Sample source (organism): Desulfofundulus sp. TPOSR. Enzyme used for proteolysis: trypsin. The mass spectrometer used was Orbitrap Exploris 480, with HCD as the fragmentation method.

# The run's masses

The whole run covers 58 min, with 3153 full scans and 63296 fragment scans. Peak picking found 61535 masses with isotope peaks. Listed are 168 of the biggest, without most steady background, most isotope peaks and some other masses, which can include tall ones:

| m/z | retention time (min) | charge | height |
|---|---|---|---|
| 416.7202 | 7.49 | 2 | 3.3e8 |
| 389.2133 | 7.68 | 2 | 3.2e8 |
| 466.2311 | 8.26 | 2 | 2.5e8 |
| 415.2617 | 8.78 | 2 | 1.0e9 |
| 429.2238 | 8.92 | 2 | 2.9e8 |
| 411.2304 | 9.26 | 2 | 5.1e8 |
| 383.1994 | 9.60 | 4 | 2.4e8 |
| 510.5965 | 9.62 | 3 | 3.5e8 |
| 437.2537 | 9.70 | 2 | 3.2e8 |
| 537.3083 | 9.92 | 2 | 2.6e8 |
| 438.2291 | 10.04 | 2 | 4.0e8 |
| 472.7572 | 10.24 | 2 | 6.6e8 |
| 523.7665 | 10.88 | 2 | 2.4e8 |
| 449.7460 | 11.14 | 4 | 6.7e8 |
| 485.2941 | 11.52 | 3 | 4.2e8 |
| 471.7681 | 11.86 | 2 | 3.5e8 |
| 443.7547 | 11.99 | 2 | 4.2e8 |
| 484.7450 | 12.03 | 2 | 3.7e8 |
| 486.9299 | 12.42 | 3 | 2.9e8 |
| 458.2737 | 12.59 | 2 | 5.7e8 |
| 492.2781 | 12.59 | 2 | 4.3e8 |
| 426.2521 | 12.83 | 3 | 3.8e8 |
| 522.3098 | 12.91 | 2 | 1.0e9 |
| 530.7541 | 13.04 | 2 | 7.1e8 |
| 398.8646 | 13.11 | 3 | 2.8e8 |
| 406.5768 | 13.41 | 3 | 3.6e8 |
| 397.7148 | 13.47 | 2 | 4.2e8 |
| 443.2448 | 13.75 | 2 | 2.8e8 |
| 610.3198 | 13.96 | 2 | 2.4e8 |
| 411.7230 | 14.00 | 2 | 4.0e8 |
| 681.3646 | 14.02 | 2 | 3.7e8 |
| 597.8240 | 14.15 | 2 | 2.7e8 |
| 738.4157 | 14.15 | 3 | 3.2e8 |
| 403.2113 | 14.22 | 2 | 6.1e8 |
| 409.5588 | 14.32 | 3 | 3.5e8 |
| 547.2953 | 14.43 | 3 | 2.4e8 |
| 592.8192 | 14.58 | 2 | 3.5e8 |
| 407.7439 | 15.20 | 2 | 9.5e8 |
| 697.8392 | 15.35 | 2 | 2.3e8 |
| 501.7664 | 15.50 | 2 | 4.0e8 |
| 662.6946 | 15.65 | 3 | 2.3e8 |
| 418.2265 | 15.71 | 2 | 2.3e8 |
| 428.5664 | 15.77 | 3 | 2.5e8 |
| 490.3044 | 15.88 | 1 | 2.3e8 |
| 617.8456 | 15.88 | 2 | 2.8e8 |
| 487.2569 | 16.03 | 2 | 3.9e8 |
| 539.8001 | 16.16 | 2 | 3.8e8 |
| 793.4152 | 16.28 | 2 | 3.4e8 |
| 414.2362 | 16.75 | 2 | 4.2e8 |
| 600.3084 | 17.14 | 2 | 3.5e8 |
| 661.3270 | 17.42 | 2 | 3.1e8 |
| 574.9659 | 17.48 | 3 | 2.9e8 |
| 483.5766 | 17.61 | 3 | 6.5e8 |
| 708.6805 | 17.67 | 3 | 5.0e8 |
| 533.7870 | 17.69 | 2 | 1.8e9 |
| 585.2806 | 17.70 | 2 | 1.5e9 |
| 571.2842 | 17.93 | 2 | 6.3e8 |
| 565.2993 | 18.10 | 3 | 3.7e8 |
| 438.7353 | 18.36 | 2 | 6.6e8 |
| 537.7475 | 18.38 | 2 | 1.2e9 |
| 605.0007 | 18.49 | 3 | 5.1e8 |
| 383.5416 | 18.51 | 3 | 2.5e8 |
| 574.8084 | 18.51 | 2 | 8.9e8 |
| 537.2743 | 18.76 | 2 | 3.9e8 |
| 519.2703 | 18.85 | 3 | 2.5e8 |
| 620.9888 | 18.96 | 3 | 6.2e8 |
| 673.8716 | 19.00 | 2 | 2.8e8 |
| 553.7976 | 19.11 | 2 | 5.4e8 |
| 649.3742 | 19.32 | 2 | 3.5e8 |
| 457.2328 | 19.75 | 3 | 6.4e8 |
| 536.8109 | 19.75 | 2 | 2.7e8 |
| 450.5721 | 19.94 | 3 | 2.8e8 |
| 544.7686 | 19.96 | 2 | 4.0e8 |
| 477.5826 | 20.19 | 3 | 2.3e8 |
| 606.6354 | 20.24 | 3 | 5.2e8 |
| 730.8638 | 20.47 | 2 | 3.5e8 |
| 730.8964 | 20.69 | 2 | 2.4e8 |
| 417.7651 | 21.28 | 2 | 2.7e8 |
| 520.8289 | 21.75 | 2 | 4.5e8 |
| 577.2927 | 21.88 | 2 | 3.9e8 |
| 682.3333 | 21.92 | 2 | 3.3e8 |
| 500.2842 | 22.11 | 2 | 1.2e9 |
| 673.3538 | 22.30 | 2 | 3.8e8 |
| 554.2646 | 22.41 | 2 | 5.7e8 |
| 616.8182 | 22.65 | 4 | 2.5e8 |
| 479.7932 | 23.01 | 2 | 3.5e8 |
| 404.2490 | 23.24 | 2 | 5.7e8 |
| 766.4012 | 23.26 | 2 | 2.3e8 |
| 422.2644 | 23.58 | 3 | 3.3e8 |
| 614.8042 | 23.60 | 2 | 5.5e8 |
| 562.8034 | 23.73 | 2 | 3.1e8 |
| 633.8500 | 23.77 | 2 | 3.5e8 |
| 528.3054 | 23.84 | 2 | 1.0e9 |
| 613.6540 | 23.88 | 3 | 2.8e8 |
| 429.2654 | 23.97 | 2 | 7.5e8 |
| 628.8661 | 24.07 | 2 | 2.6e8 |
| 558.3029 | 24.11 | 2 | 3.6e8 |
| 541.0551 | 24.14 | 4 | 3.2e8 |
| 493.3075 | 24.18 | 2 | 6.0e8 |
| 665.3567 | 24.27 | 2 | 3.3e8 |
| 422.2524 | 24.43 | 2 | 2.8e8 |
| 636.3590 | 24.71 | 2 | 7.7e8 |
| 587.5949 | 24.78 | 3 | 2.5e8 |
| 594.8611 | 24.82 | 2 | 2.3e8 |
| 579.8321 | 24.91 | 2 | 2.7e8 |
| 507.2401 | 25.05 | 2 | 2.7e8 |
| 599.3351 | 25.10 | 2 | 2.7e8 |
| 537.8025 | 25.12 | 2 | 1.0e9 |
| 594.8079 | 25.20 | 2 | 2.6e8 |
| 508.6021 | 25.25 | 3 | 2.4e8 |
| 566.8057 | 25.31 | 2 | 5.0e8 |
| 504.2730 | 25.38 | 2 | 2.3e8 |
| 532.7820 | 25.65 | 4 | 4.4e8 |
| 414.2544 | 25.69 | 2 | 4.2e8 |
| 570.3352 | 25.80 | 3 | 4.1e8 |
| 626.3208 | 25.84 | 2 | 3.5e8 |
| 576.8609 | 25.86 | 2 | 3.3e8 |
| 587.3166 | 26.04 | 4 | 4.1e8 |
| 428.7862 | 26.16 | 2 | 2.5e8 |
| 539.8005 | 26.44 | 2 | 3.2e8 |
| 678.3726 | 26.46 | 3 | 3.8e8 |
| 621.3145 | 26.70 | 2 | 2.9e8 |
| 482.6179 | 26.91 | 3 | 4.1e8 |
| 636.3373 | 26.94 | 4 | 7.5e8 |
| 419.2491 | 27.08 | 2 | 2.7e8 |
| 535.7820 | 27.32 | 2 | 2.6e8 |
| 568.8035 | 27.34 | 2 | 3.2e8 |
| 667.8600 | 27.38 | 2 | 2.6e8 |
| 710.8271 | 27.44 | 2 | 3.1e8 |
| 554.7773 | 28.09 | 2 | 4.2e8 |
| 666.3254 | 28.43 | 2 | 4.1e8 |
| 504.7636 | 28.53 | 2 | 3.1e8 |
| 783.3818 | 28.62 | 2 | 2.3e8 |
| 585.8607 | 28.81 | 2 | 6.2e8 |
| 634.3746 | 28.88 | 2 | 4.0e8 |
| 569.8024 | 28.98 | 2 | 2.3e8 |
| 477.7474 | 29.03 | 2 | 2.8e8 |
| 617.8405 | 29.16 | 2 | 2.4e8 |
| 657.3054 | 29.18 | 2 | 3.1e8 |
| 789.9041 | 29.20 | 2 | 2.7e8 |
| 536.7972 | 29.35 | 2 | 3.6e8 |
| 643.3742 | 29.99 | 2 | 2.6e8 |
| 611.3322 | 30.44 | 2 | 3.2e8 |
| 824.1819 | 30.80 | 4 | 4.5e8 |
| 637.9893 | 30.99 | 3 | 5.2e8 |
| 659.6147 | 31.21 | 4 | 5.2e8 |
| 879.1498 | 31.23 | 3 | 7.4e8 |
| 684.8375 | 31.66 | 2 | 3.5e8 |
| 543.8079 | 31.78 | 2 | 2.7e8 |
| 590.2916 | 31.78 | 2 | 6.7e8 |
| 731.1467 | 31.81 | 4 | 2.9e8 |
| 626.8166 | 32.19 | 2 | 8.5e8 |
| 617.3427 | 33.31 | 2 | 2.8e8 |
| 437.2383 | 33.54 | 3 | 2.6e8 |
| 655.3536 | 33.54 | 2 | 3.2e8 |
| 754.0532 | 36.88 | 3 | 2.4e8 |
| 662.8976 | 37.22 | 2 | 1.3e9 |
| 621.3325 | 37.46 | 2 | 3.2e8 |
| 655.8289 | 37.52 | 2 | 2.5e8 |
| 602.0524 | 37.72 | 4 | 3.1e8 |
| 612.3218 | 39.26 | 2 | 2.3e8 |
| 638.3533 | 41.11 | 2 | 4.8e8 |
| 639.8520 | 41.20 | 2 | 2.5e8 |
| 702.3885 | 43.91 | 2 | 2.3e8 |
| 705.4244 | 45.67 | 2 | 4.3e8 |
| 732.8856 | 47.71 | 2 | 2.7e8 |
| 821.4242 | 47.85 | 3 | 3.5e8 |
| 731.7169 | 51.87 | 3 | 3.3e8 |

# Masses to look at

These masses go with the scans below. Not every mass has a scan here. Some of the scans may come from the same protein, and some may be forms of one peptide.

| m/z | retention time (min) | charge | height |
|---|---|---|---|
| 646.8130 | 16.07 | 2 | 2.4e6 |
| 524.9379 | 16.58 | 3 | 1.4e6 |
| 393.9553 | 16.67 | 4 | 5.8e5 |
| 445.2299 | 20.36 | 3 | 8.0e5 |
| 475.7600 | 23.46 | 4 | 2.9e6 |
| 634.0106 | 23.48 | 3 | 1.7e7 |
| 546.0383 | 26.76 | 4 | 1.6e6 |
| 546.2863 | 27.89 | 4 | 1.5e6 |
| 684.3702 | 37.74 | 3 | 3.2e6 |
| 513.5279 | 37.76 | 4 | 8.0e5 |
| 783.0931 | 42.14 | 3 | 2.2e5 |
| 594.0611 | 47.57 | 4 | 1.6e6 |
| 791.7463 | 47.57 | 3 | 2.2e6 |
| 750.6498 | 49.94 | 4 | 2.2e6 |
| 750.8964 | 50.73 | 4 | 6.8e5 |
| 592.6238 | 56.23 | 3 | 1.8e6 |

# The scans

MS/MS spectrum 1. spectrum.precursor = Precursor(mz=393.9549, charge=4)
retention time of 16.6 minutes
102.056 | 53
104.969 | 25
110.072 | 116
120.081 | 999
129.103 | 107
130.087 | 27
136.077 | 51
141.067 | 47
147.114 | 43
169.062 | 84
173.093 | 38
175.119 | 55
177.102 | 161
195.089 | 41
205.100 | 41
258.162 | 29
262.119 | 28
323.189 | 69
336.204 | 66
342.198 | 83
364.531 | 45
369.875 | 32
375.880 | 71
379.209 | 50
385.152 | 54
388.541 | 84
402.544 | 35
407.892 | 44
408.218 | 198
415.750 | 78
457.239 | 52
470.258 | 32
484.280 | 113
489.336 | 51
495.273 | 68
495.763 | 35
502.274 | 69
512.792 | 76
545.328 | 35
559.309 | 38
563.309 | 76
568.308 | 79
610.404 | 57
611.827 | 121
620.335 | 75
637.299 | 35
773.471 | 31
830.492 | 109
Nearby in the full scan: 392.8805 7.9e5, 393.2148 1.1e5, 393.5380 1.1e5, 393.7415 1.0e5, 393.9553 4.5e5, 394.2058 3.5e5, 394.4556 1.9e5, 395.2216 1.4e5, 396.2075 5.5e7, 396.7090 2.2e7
Ion assignments:
y_1 +K 147.114
y_5 610.404
y_6 +Y 773.471
y_7 +G 830.492
y_7²⁺ 415.750
y_8²⁺ +H 484.280
y_8³⁺ 323.189
y_9²⁺ +G 512.792
y_9³⁺ 342.198
y_10²⁺ +T 563.309
y_10³⁺ 375.880
y_11²⁺ +N 620.335
y_1-H2O 129.103
y_1-NH3 130.087
y_11-NH3²⁺ 611.827
b_2-H2O 169.062
a_1 102.056
int GF-CO 177.102
int GH 195.089
int GF 205.100
int FN 262.119
imm. H 110.072
imm. F 120.081
imm. Y 136.077
Top candidate: EGFNTGHGYIRPPK (firm, 99%)
From: Ribonucleoside-triphosphate reductase class III catalytic subunit (SAMN02745219_00654, A0A1M6CET6, Desulfofundulus thermosubterraneus)

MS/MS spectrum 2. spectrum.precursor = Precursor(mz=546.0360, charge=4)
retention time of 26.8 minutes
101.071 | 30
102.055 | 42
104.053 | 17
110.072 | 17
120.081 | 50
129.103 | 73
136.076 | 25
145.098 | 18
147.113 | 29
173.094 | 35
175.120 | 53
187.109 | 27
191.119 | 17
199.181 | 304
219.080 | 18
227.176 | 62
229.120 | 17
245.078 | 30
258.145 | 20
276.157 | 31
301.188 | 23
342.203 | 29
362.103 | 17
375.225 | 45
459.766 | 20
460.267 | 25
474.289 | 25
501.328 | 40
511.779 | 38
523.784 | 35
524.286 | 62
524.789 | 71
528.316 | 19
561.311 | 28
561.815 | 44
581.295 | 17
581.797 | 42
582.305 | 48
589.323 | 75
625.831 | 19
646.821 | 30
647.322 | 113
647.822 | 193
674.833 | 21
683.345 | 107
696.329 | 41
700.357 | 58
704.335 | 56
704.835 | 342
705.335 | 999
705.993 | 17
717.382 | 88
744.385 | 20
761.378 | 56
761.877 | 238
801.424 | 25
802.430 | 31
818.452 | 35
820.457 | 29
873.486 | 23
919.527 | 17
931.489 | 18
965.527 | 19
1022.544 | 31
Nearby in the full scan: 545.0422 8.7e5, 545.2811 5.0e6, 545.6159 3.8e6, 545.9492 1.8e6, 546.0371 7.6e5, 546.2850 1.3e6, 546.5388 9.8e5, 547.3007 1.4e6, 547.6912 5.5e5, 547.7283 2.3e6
Ion assignments:
y_1 +K 147.113
y_2 +E 276.157
y_3 +V 375.225
y_4 +V 474.289
y_5 +D 589.323
y_6 +Q 717.382
y_8 +DV 931.489
b_2²⁺ +KK 129.103
b_7 818.452
b_8 +F 965.527
b_9 +G 1022.544
b_9²⁺ 511.779
b_10²⁺ +V 561.311
b_11²⁺ +E 625.831
b_12²⁺ +D 683.345
y_2-H2O 258.145
y_6-NH3 700.357
b_7-NH3 801.424
b_12-NH3²⁺ 674.833
imm. Q 101.071
imm. E 102.055
imm. F 120.081
imm. Y 136.076
Top candidate: KKYNGQVFGVEDVQDVVEK (firm, 99%)
From: Ribonucleoside-triphosphate reductase class III catalytic subunit (SAMN02745219_00654, A0A1M6CET6, Desulfofundulus thermosubterraneus)

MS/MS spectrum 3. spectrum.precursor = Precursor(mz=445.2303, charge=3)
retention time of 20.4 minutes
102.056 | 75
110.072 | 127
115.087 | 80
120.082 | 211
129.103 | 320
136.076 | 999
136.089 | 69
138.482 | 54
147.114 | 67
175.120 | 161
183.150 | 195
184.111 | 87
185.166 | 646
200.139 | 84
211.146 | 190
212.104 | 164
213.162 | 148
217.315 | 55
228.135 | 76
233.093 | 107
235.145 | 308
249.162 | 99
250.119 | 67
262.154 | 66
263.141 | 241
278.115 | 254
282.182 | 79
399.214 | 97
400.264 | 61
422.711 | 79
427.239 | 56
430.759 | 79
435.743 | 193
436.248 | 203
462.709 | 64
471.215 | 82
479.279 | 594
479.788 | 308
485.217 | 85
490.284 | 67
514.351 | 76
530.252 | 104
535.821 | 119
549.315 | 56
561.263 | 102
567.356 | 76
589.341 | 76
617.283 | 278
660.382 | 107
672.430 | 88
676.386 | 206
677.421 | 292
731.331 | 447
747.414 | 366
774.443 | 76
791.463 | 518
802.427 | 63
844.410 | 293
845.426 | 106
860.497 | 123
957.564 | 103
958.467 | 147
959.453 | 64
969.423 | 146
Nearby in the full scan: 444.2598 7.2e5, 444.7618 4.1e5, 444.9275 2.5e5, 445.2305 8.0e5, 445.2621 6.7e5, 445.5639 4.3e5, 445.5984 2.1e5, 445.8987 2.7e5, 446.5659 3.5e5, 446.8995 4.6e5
Ion assignments:
y_1 +R 175.120
y_2 +S 262.154
y_3 +H 399.214
y_4 +M 530.252
y_5 +S 617.283
y_6 +N 731.331
y_7 +L 844.410
y_7²⁺ 422.711
y_8 +N 958.467
y_9²⁺ +Y 561.263
b_2 +LV 213.162
y_8-NH3²⁺ 471.215
a_2 185.166
imm. H 110.072
imm. Y 136.076
Top candidate: LVYNLNSMHSR (firm, 99%)
From: Ribonucleoside-triphosphate reductase class III catalytic subunit (SAMN02745219_00654, A0A1M6CET6, Desulfofundulus thermosubterraneus)

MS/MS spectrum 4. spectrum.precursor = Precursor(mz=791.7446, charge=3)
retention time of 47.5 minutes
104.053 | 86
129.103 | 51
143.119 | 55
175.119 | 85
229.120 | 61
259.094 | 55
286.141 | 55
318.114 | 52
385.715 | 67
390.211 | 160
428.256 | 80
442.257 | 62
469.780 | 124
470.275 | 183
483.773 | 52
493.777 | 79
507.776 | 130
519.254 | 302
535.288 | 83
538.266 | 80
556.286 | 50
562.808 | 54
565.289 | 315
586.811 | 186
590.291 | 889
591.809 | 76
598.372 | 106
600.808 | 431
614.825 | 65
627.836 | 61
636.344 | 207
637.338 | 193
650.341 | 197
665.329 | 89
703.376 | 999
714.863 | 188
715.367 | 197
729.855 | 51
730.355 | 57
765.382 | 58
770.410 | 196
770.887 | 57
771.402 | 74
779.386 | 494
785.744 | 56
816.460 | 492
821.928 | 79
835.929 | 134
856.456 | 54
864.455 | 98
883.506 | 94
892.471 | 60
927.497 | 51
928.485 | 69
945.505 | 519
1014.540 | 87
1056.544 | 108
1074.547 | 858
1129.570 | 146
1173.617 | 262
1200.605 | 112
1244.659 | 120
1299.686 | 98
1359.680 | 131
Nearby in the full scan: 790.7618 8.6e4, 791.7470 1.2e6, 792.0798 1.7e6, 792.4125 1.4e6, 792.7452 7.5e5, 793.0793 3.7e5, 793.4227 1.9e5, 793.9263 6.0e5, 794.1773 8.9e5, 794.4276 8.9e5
Ion assignments:
y_1 +R 175.119
y_3 +TN 390.211
y_4 +E 519.254
y_5 +A 590.291
y_6 +L 703.376
y_7 +I 816.460
y_8 +E 945.505
y_9 +E 1074.547
y_10 +V 1173.617
y_11 +A 1244.659
y_12 +D 1359.680
b_4 470.275
b_5 +K 598.372
b_7²⁺ +GD 385.715
b_8 +L 883.506
b_8²⁺ 442.257
b_9 +M 1014.540
b_9²⁺ 507.776
b_10 +D 1129.570
b_10²⁺ 565.289
b_11 +A 1200.605
b_11²⁺ 600.808
b_12 +V 1299.686
b_12²⁺ 650.341
b_13²⁺ +E 714.863
b_14²⁺ +E 779.386
b_15²⁺ +I 835.929
b_16²⁺ +L 892.471
y_8-H2O 927.497
y_8-NH3 928.485
y_9-H2O 1056.544
b_10-H2O²⁺ 556.286
parent-H2O³⁺ 785.744
int DL 229.120
int EE 259.094
int GDL 286.141
int MDA 318.114
imm. M 104.053
b_13²⁺ iso1 715.367
Top candidate: IREAKGDLMDAVEEILAETNR (firm, 99%)
From: Ribonucleoside-triphosphate reductase class III catalytic subunit (SAMN02745219_00654, A0A1M6CET6, Desulfofundulus thermosubterraneus)

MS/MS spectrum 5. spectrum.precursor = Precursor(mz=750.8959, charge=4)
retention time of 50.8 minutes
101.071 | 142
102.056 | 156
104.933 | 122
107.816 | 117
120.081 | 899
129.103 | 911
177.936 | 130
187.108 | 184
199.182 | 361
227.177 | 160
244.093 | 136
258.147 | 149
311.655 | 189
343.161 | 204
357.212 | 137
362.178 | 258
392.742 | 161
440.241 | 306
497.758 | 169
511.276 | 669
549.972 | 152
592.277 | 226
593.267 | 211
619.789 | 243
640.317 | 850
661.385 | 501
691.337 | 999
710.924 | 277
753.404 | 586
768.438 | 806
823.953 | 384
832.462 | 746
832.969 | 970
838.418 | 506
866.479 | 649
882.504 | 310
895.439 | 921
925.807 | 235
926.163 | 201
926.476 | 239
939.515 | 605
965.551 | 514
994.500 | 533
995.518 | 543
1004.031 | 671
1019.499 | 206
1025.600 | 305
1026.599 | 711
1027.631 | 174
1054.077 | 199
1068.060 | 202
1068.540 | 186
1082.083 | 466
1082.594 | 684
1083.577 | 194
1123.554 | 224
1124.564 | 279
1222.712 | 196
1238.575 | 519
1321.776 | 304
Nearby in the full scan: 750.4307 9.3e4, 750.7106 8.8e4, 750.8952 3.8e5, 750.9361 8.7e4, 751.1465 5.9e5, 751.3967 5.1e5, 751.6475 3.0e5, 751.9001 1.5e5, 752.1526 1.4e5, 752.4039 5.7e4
Ion assignments:
y_4 440.241
y_5 +A 511.276
y_6 +E 640.317
y_7 +I 753.404
y_8 +L 866.479
y_9 +V 965.551
y_11 +EK 1222.712
y_12 +V 1321.776
y_12²⁺ 661.385
y_13²⁺ +V 710.924
y_14²⁺ +D 768.438
y_15²⁺ +Q 832.462
y_17²⁺ +DV 939.515
y_18²⁺ +E 1004.031
y_20²⁺ +GV 1082.083
b_5 592.277
b_6 +V 691.337
b_7 +F 838.418
b_8 +G 895.439
b_9 +V 994.500
b_9²⁺ 497.758
b_10 +E 1123.554
b_11 +D 1238.575
b_11²⁺ 619.789
b_19²⁺ 1068.060
b_20²⁺ +L 1124.564
y_6-H2O²⁺ 311.655
y_15-NH3²⁺ 823.953
y_18-NH3²⁺ 995.518
int LI-CO 199.182
int LI 227.177
int QD 244.093
int EK 258.147
int DVQ 343.161
int VEK 357.212
imm. Q 101.071
imm. E 102.056
imm. F 120.081
y_15²⁺ iso1 832.969
Top candidate: KYN[Deamidated]GQVFGVEDVQDVVEKVLIEAGHAR (good, 90%) or KYNGQ[Deamidated]VFGVEDVQDVVEKVLIEAGHAR (speculative, 5%)
The site of the modification is ambiguous.
From: Ribonucleoside-triphosphate reductase class III catalytic subunit (SAMN02745219_00654, A0A1M6CET6, Desulfofundulus thermosubterraneus)

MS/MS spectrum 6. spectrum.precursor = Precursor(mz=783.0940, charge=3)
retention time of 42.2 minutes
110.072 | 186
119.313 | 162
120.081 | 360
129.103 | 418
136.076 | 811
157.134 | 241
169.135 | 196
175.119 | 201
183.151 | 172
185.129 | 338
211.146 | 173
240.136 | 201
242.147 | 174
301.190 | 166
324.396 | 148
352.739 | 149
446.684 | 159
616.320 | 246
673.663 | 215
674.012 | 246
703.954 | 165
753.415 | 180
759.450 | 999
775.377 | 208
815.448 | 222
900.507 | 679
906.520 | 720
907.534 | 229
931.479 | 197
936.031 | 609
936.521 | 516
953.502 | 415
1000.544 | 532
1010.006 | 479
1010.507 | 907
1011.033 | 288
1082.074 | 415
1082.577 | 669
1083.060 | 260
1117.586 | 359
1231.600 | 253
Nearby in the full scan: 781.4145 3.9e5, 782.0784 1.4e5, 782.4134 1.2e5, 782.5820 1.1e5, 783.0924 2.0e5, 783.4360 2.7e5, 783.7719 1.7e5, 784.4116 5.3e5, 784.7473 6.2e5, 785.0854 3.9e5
Ion assignments:
y_1 +R 175.119
y_6 759.450
y_7 +F 906.520
y_14²⁺ 815.448
y_16²⁺ +GL 900.507
y_17²⁺ +A 936.031
y_18²⁺ +E 1000.544
y_19²⁺ +Y 1082.074
b_2 +LA 185.129
b_11 1117.586
b_12 +N 1231.600
a_2 157.134
int PI-CO 183.151
int PI 211.146
imm. F 120.081
imm. Y 136.076
y_19²⁺ iso1 1082.577
Top candidate: LAYEAGLGRGENPIFPNIIFR (firm, 99%)
From: Ribonucleoside-triphosphate reductase class III catalytic subunit (SAMN02745219_00654, A0A1M6CET6, Desulfofundulus thermosubterraneus)

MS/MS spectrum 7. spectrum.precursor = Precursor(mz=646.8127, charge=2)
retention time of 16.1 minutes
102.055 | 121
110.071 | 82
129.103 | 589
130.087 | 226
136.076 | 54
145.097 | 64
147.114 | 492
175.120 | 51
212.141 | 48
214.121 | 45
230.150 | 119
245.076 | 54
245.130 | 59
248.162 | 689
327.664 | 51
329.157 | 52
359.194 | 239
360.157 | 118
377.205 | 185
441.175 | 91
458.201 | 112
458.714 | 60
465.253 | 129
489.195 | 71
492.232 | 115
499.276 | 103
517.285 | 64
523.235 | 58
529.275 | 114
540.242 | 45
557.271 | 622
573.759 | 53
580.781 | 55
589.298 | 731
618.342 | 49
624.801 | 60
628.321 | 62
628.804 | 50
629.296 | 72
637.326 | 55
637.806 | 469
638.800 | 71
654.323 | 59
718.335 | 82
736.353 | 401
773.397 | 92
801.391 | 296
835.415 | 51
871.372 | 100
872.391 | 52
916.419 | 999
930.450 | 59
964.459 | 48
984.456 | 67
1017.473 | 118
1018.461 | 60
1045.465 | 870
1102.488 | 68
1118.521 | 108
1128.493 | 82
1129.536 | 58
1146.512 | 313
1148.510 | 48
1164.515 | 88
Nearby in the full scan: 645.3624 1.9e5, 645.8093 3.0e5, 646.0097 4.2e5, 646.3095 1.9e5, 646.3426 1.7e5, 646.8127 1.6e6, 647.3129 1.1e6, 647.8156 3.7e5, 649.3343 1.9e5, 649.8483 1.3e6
Ion assignments:
y_1 +K 147.114
y_2 +T 248.162
y_3 +E 377.205
y_4 +D 492.232
y_6 +PF 736.353
y_7 +V 835.415
y_8 +E 964.459
y_10²⁺ +GR 589.298
b_3 +DGR 329.157
b_4 +E 458.201
b_5 +V 557.271
b_6 +P 654.323
b_6²⁺ 327.664
b_7 +F 801.391
b_8 +D 916.419
b_8²⁺ 458.714
b_9 +E 1045.465
b_9²⁺ 523.235
b_10 +T 1146.512
b_10²⁺ 573.759
y_1-H2O 129.103
y_1-NH3 130.087
y_2-H2O 230.150
y_3-H2O 359.194
y_10-NH3²⁺ 580.781
b_4-NH3 441.175
b_5-NH3 540.242
b_10-H2O 1128.493
a_5 529.275
a_7 773.397
a_9 1017.473
a_10 1118.521
parent-H2O²⁺ 637.806
int DE 245.076
int PF 245.130
int PFD 360.157
imm. E 102.055
Top candidate: DGREVPFDETK (firm, 99%)
From: Ribonucleoside-triphosphate reductase class III catalytic subunit (SAMN02745219_00654, A0A1M6CET6, Desulfofundulus thermosubterraneus)

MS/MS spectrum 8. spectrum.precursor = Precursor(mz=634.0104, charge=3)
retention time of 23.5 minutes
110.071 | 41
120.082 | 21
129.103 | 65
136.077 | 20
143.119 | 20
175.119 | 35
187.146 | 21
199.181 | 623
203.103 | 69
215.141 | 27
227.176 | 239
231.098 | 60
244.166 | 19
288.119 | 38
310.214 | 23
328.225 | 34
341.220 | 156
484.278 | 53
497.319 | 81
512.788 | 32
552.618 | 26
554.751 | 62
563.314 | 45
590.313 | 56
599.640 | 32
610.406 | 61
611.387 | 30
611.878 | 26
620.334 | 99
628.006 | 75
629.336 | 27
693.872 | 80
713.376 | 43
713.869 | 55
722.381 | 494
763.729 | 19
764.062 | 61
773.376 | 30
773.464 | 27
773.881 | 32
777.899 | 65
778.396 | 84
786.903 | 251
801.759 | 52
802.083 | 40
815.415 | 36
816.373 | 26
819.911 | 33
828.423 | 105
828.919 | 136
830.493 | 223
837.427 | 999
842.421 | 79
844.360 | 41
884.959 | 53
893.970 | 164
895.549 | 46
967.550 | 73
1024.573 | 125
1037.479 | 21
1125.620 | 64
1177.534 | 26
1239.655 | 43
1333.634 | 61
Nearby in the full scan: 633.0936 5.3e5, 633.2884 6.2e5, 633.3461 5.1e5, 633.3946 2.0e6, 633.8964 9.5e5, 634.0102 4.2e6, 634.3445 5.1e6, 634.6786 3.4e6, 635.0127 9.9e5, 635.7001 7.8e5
Compared with scan 1, this peptide measures about 327.22 Da heavier. The peaks in common include that scan's y_5, y_6, y_7, y_8²⁺, y_9²⁺, y_10²⁺ and y_11²⁺.
Ion assignments:
y_2 +PK 244.166
y_3 +P 341.220
y_4 +R 497.319
y_5 +I 610.406
y_6 +Y 773.464
y_7 +G 830.493
y_8 +H 967.550
y_8²⁺ 484.278
y_9 +G 1024.573
y_9²⁺ 512.788
y_10 +T 1125.620
y_10²⁺ 563.314
y_11 +N 1239.655
y_11²⁺ 620.334
y_12²⁺ +F 693.872
y_13²⁺ +G 722.381
y_14²⁺ +E 786.903
y_15²⁺ +T 837.427
y_16²⁺ +L 893.970
b_2 +LL 227.176
b_3 +T 328.225
y_1-H2O 129.103
y_13-H2O²⁺ 713.376
y_13-NH3²⁺ 713.869
y_14-H2O²⁺ 777.899
y_14-NH3²⁺ 778.396
y_15-H2O²⁺ 828.423
y_16-H2O²⁺ 884.959
b_3-H2O 310.214
a_2 199.181
parent-H2O³⁺ 628.006
int LT-CO 187.146
int TE-CO 203.103
int LT 215.141
int TE 231.098
int TEG 288.119
imm. H 110.071
imm. F 120.082
imm. Y 136.077
y_15-H2O²⁺ iso1 828.919
Top candidate: LLTEGFNTGHGYIRPPK (firm, 99%)
From: Ribonucleoside-triphosphate reductase class III catalytic subunit (SAMN02745219_00654, A0A1M6CET6, Desulfofundulus thermosubterraneus)

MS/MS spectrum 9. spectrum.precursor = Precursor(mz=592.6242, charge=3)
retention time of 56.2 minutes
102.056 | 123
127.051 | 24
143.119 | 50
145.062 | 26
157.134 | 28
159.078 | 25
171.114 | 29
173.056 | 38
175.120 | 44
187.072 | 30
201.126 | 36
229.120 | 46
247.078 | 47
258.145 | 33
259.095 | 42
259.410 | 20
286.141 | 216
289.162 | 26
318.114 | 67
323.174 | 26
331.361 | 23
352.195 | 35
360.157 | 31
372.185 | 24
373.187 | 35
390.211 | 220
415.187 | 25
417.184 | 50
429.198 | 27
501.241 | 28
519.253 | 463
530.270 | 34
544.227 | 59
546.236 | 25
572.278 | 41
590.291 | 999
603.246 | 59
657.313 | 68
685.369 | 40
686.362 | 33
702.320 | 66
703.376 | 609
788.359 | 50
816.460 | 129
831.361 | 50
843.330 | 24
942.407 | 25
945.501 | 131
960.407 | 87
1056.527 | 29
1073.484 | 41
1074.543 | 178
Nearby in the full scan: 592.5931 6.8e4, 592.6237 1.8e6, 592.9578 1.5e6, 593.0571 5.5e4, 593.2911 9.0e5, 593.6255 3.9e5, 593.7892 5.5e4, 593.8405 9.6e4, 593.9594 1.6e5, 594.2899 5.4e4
Compared with scan 4, this peptide measures about 597.36 Da lighter. Shared peaks include that scan's y_1, y_3, y_4, y_5, y_6, y_7, y_8 and y_9. Shifted by that mass: that scan's b_8 to 286.141 (b_3 here), b_9 to 417.184 (b_4 here), b_11 to 603.246 (b_6 here), b_12 to 702.320 (b_7 here).
Ion assignments:
y_1 +R 175.120
y_2 +N 289.162
y_3 +T 390.211
y_4 +E 519.253
y_5 +A 590.291
y_6 +L 703.376
y_6²⁺ 352.195
y_7 +I 816.460
y_8 +E 945.501
y_9 +E 1074.543
b_2 +GD 173.056
b_3 +L 286.141
b_4 +M 417.184
b_6 +DA 603.246
b_7 +V 702.320
b_8 +E 831.361
b_9 +E 960.407
b_10 +I 1073.484
y_3-NH3 373.187
y_4-H2O 501.241
y_5-H2O 572.278
y_6-H2O 685.369
y_9-H2O 1056.527
a_2 145.062
a_3 258.145
int AV-CO 143.119
int DA-CO 159.078
int AV 171.114
int DA 187.072
int DL-CO 201.126
int DL 229.120
int MD 247.078
int EE 259.095
int MDA 318.114
int DLM 360.157
int DAVE 415.187
int AVEE 429.198
imm. E 102.056
Top candidate: GDLMDAVEEILAETNR (firm, 99%)
From: Ribonucleoside-triphosphate reductase class III catalytic subunit (SAMN02745219_00654, A0A1M6CET6, Desulfofundulus thermosubterraneus)

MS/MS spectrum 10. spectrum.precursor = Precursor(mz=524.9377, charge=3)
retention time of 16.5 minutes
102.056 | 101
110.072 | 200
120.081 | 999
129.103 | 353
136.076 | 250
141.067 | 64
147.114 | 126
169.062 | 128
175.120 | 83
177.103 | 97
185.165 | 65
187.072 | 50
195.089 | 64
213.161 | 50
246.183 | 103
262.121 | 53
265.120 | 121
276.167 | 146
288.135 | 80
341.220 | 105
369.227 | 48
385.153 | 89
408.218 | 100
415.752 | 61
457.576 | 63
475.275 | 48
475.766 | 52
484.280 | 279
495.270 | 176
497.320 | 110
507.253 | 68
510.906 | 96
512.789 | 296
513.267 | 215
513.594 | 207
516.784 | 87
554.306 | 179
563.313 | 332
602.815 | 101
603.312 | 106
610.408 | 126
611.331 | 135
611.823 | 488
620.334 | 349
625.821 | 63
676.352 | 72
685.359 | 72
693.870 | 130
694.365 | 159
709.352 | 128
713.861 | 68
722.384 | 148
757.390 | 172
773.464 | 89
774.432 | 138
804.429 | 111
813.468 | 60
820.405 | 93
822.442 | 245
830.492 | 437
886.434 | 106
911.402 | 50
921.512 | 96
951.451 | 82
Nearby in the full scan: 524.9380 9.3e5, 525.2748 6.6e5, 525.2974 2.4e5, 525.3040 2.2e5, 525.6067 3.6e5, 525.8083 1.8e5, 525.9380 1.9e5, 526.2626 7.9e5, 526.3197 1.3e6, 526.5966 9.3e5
The same neutral mass as scan 1, at another charge and at about the same time. Shared peaks include that scan's y_5, y_6, y_7, y_7²⁺, y_8²⁺, y_9²⁺, y_10²⁺ and y_11²⁺.
Ion assignments:
y_1 +K 147.114
y_3 +PP 341.220
y_4 +R 497.320
y_5 +I 610.408
y_6 +Y 773.464
y_7 +G 830.492
y_7²⁺ 415.752
y_8²⁺ +H 484.280
y_9²⁺ +G 512.789
y_10²⁺ +T 563.313
y_11²⁺ +N 620.334
y_12²⁺ +F 693.870
y_13²⁺ +G 722.384
b_2 +EG 187.072
b_13²⁺ 713.861
y_1-H2O 129.103
y_7-NH3 813.468
y_8-NH3²⁺ 475.766
y_10-H2O²⁺ 554.306
y_11-H2O²⁺ 611.331
y_11-NH3²⁺ 611.823
y_12-NH3²⁺ 685.359
b_2-H2O 169.062
a_1 102.056
int GH 195.089
int FN 262.121
imm. H 110.072
imm. F 120.081
imm. Y 136.076
Top candidate: EGFNTGHGYIRPPK (firm, 99%)
From: Ribonucleoside-triphosphate reductase class III catalytic subunit (SAMN02745219_00654, A0A1M6CET6, Desulfofundulus thermosubterraneus)

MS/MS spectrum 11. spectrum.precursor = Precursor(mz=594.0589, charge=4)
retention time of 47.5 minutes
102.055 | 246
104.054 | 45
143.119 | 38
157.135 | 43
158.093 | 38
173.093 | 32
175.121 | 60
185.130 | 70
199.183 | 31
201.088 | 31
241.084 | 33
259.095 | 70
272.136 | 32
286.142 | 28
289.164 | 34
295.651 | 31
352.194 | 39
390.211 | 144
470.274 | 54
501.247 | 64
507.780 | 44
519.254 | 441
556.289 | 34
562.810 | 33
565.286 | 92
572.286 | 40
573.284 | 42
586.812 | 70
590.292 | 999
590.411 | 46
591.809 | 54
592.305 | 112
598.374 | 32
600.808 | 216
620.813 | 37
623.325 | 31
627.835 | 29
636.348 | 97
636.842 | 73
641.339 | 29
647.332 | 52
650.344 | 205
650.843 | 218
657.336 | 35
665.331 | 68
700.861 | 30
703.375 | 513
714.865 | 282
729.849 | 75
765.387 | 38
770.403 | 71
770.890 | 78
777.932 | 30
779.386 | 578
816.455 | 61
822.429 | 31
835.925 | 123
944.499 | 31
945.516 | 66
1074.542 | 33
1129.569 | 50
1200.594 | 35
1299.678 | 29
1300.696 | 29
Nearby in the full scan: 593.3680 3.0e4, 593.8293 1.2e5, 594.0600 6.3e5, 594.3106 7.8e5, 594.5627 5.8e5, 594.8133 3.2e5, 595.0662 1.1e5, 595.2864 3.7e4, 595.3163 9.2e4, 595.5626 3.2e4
The same neutral mass as scan 4, at another charge and at about the same time. Shared peaks include scan 4's y_1, y_3, y_4, y_5, y_6, y_7, y_8 and y_9.
Ion assignments:
y_1 +R 175.121
y_2 +N 289.164
y_3 +T 390.211
y_4 +E 519.254
y_5 +A 590.292
y_5²⁺ 295.651
y_6 +L 703.375
y_6²⁺ 352.194
y_7 +I 816.455
y_8 +E 945.516
y_9 +E 1074.542
b_4 470.274
b_5 +K 598.374
b_7 +GD 770.403
b_9²⁺ +LM 507.780
b_10 +D 1129.569
b_10²⁺ 565.286
b_11 +A 1200.594
b_11²⁺ 600.808
b_12 +V 1299.678
b_12²⁺ 650.344
b_13²⁺ +E 714.865
b_14²⁺ +E 779.386
b_15²⁺ +I 835.925
y_1-NH3 158.093
y_2-NH3 272.136
y_4-H2O 501.247
y_5-H2O 572.286
b_10-H2O²⁺ 556.289
b_11-H2O²⁺ 591.809
b_12-H2O²⁺ 641.339
int LA-CO 157.135
int EA-CO 173.093
int LA 185.130
int EA 201.088
int EE-H2O 241.084
int EE 259.095
int GDL 286.142
imm. E 102.055
imm. M 104.054
b_12²⁺ iso1 650.843
Top candidate: IREAKGDLMDAVEEILAETNR (firm, 99%)
From: Ribonucleoside-triphosphate reductase class III catalytic subunit (SAMN02745219_00654, A0A1M6CET6, Desulfofundulus thermosubterraneus)

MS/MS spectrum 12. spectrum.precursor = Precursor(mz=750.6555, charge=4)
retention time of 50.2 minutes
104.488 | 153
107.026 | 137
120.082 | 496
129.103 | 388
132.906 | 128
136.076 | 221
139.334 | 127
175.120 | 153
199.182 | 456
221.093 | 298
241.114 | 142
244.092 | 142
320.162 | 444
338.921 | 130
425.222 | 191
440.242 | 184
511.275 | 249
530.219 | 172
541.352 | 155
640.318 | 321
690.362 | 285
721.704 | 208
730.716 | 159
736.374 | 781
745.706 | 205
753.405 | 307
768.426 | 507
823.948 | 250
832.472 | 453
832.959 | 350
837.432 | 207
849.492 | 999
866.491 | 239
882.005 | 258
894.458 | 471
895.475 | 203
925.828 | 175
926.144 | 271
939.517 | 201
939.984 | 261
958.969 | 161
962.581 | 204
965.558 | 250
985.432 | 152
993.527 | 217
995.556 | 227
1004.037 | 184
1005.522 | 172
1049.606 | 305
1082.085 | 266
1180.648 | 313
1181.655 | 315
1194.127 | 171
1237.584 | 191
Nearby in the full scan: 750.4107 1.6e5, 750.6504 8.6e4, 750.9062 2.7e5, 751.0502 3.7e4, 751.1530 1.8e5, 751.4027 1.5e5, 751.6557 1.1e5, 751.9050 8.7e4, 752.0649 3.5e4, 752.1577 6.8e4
Relative to scan 5, the neutral mass is about 0.96 Da lighter. Shared peaks include that scan's y_7, y_8, y_9, y_14²⁺, y_15²⁺, y_17²⁺, y_18²⁺ and y_20²⁺. Moved by the same mass: scan 5's b_6 to 690.362, b_8 to 894.458, b_9 to 993.527.
Ion assignments:
y_1 +R 175.120
y_4 +GHA 440.242
y_5 +A 511.275
y_6 +E 640.318
y_7 +I 753.405
y_8 +L 866.491
y_9 +V 965.558
y_14²⁺ 768.426
y_15²⁺ +Q 832.472
y_16²⁺ +V 882.005
y_17²⁺ +D 939.517
y_18²⁺ +E 1004.037
y_20²⁺ +GV 1082.085
b_6 690.362
b_7 +F 837.432
b_8 +G 894.458
b_9 +V 993.527
b_11 +ED 1237.584
b_21²⁺ 1180.648
y_7-NH3 736.374
y_15-NH3²⁺ 823.948
imm. F 120.082
imm. Y 136.076
Top candidate: KYNGQVFGVEDVQDVVEKVLIEAGHAR (good, 90%)
From: Ribonucleoside-triphosphate reductase class III catalytic subunit (SAMN02745219_00654, A0A1M6CET6, Desulfofundulus thermosubterraneus)
Further peaks fit a co-eluting peptide: YGVMSIPTLIMFK (2+), giving b_2 221.093, b_3 320.162, y_3 425.222, y_7 849.492, y_8 962.581

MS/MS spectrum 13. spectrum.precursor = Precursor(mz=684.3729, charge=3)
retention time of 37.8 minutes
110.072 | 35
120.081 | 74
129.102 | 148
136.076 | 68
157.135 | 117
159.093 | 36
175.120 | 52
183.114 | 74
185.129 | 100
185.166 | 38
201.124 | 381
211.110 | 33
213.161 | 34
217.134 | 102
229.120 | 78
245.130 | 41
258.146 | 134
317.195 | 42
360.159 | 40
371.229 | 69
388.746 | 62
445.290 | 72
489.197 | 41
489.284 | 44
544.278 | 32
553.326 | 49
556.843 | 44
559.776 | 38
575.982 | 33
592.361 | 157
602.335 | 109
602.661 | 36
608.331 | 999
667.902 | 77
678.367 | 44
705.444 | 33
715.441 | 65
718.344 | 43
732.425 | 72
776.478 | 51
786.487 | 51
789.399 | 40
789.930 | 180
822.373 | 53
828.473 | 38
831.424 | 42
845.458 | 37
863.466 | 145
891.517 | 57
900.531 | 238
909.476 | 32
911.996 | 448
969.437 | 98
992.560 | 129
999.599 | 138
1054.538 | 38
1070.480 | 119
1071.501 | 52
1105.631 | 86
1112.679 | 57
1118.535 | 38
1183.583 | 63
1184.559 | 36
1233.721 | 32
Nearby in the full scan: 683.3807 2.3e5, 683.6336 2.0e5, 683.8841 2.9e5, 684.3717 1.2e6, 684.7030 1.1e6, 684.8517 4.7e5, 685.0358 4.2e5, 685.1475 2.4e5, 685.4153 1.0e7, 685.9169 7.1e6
Ion assignments:
y_1 +R 175.120
y_3 +AA 317.195
y_4 +K 445.290
y_5 +F 592.361
y_6 +I 705.444
y_7 +A 776.478
y_7²⁺ 388.746
y_8 +D 891.517
y_9 +T 992.560
y_10 +I 1105.631
y_10²⁺ 553.326
y_11 +K 1233.721
y_12²⁺ +T 667.902
y_13²⁺ +E 732.425
y_14²⁺ +D 789.930
y_15²⁺ +F 863.466
y_15³⁺ 575.982
y_16²⁺ +P 911.996
y_16³⁺ 608.331
b_2 +EV 229.120
b_2-H2O 211.110
a_2 201.124
parent-H2O³⁺ 678.367
int PFD 360.159
int PFDETK 718.344
imm. F 120.081
Top candidate: EVPFDETKITDAIFKAAR (good, 90%)
From: Ribonucleoside-triphosphate reductase class III catalytic subunit (SAMN02745219_00654, A0A1M6CET6, Desulfofundulus thermosubterraneus)

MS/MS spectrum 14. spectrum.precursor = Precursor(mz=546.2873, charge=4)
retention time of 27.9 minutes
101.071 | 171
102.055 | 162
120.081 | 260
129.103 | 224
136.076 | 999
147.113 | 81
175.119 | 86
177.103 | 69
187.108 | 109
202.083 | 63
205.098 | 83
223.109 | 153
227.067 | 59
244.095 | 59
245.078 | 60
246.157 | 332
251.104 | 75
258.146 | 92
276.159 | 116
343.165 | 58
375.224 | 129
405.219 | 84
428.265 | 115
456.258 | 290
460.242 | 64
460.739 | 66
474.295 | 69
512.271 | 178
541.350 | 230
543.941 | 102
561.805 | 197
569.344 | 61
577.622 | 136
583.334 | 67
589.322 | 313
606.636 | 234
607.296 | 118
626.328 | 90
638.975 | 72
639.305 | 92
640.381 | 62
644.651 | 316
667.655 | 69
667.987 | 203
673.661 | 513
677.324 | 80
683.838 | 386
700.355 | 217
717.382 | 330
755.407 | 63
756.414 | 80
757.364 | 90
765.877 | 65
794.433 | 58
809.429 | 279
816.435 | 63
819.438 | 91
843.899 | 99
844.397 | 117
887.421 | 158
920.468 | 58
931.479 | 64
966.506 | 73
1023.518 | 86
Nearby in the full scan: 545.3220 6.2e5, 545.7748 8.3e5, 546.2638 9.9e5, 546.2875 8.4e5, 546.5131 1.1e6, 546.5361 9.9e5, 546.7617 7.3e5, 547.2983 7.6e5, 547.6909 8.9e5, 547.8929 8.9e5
Against scan 2, this peptide measures about 1.01 Da heavier. Recurring here: scan 2's b_2²⁺, y_1, y_2, y_3, y_4, y_5, y_6 and y_8. Moved by the same mass, divided by the ion's charge: that scan's b_7 to 819.438, b_9²⁺ to 512.271, b_10²⁺ to 561.805, b_11²⁺ to 626.328, b_12²⁺ to 683.838.
Ion assignments:
y_1 +K 147.113
y_2 +E 276.159
y_3 +V 375.224
y_4 +V 474.295
y_5 +D 589.322
y_6 +Q 717.382
y_8 +DV 931.479
b_2²⁺ +KK 129.103
b_7 819.438
b_8 +F 966.506
b_9 +G 1023.518
b_9²⁺ 512.271
b_10²⁺ +V 561.805
b_11²⁺ +E 626.328
b_12²⁺ +D 683.838
y_2-H2O 258.146
y_6-NH3 700.355
int FG-CO 177.103
int FG 205.098
int ED-H2O 227.067
int QD 244.095
int ED 245.078
int DVQ 343.165
imm. Q 101.071
imm. E 102.055
imm. F 120.081
imm. Y 136.076
Top candidate: KKYN[Deamidated]GQVFGVEDVQDVVEK (fair, 80%) or KKYNGQ[Deamidated]VFGVEDVQDVVEK (speculative, 5%) or something unlisted (speculative, 15%)
The site of the modification is ambiguous.
From: Ribonucleoside-triphosphate reductase class III catalytic subunit (SAMN02745219_00654, A0A1M6CET6, Desulfofundulus thermosubterraneus)

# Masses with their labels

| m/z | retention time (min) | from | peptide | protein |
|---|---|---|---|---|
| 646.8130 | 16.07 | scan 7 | DGREVPFDETK | Ribonucleoside-triphosphate reductase class III catalytic subunit (A0A1M6CET6) |
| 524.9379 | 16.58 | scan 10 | EGFNTGHGYIRPPK | Ribonucleoside-triphosphate reductase class III catalytic subunit (A0A1M6CET6) |
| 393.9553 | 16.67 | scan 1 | EGFNTGHGYIRPPK | Ribonucleoside-triphosphate reductase class III catalytic subunit (A0A1M6CET6) |
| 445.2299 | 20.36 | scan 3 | LVYNLNSMHSR | Ribonucleoside-triphosphate reductase class III catalytic subunit (A0A1M6CET6) |
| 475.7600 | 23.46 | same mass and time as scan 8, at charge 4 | LLTEGFNTGHGYIRPPK | Ribonucleoside-triphosphate reductase class III catalytic subunit (A0A1M6CET6) |
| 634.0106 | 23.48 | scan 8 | LLTEGFNTGHGYIRPPK | Ribonucleoside-triphosphate reductase class III catalytic subunit (A0A1M6CET6) |
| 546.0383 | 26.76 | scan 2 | KKYNGQVFGVEDVQDVVEK | Ribonucleoside-triphosphate reductase class III catalytic subunit (A0A1M6CET6) |
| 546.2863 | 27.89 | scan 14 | KKYN[Deamidated]GQVFGVEDVQDVVEK (site uncertain) | Ribonucleoside-triphosphate reductase class III catalytic subunit (A0A1M6CET6) |
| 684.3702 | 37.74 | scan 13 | EVPFDETKITDAIFKAAR | Ribonucleoside-triphosphate reductase class III catalytic subunit (A0A1M6CET6) |
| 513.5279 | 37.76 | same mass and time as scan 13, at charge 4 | EVPFDETKITDAIFKAAR | Ribonucleoside-triphosphate reductase class III catalytic subunit (A0A1M6CET6) |
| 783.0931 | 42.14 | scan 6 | LAYEAGLGRGENPIFPNIIFR | Ribonucleoside-triphosphate reductase class III catalytic subunit (A0A1M6CET6) |
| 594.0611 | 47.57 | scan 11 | IREAKGDLMDAVEEILAETNR | Ribonucleoside-triphosphate reductase class III catalytic subunit (A0A1M6CET6) |
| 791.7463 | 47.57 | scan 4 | IREAKGDLMDAVEEILAETNR | Ribonucleoside-triphosphate reductase class III catalytic subunit (A0A1M6CET6) |
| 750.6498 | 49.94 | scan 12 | KYNGQVFGVEDVQDVVEKVLIEAGHAR | Ribonucleoside-triphosphate reductase class III catalytic subunit (A0A1M6CET6) |
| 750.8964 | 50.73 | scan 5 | KYN[Deamidated]GQVFGVEDVQDVVEKVLIEAGHAR (site uncertain) | Ribonucleoside-triphosphate reductase class III catalytic subunit (A0A1M6CET6) |
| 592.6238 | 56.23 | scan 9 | GDLMDAVEEILAETNR | Ribonucleoside-triphosphate reductase class III catalytic subunit (A0A1M6CET6) |

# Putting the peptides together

- Scans 1, 2, 3, 4, 5, 6, 7, 8, 9, 10, 11, 12, 13 and 14: 10 peptides of Ribonucleoside-triphosphate reductase class III catalytic subunit (SAMN02745219_00654, A0A1M6CET6, Desulfofundulus thermosubterraneus). These scans cover residues 9-29, 52-79, 94-114, 179-195, 247-257 and 286-306 of its 672 residues.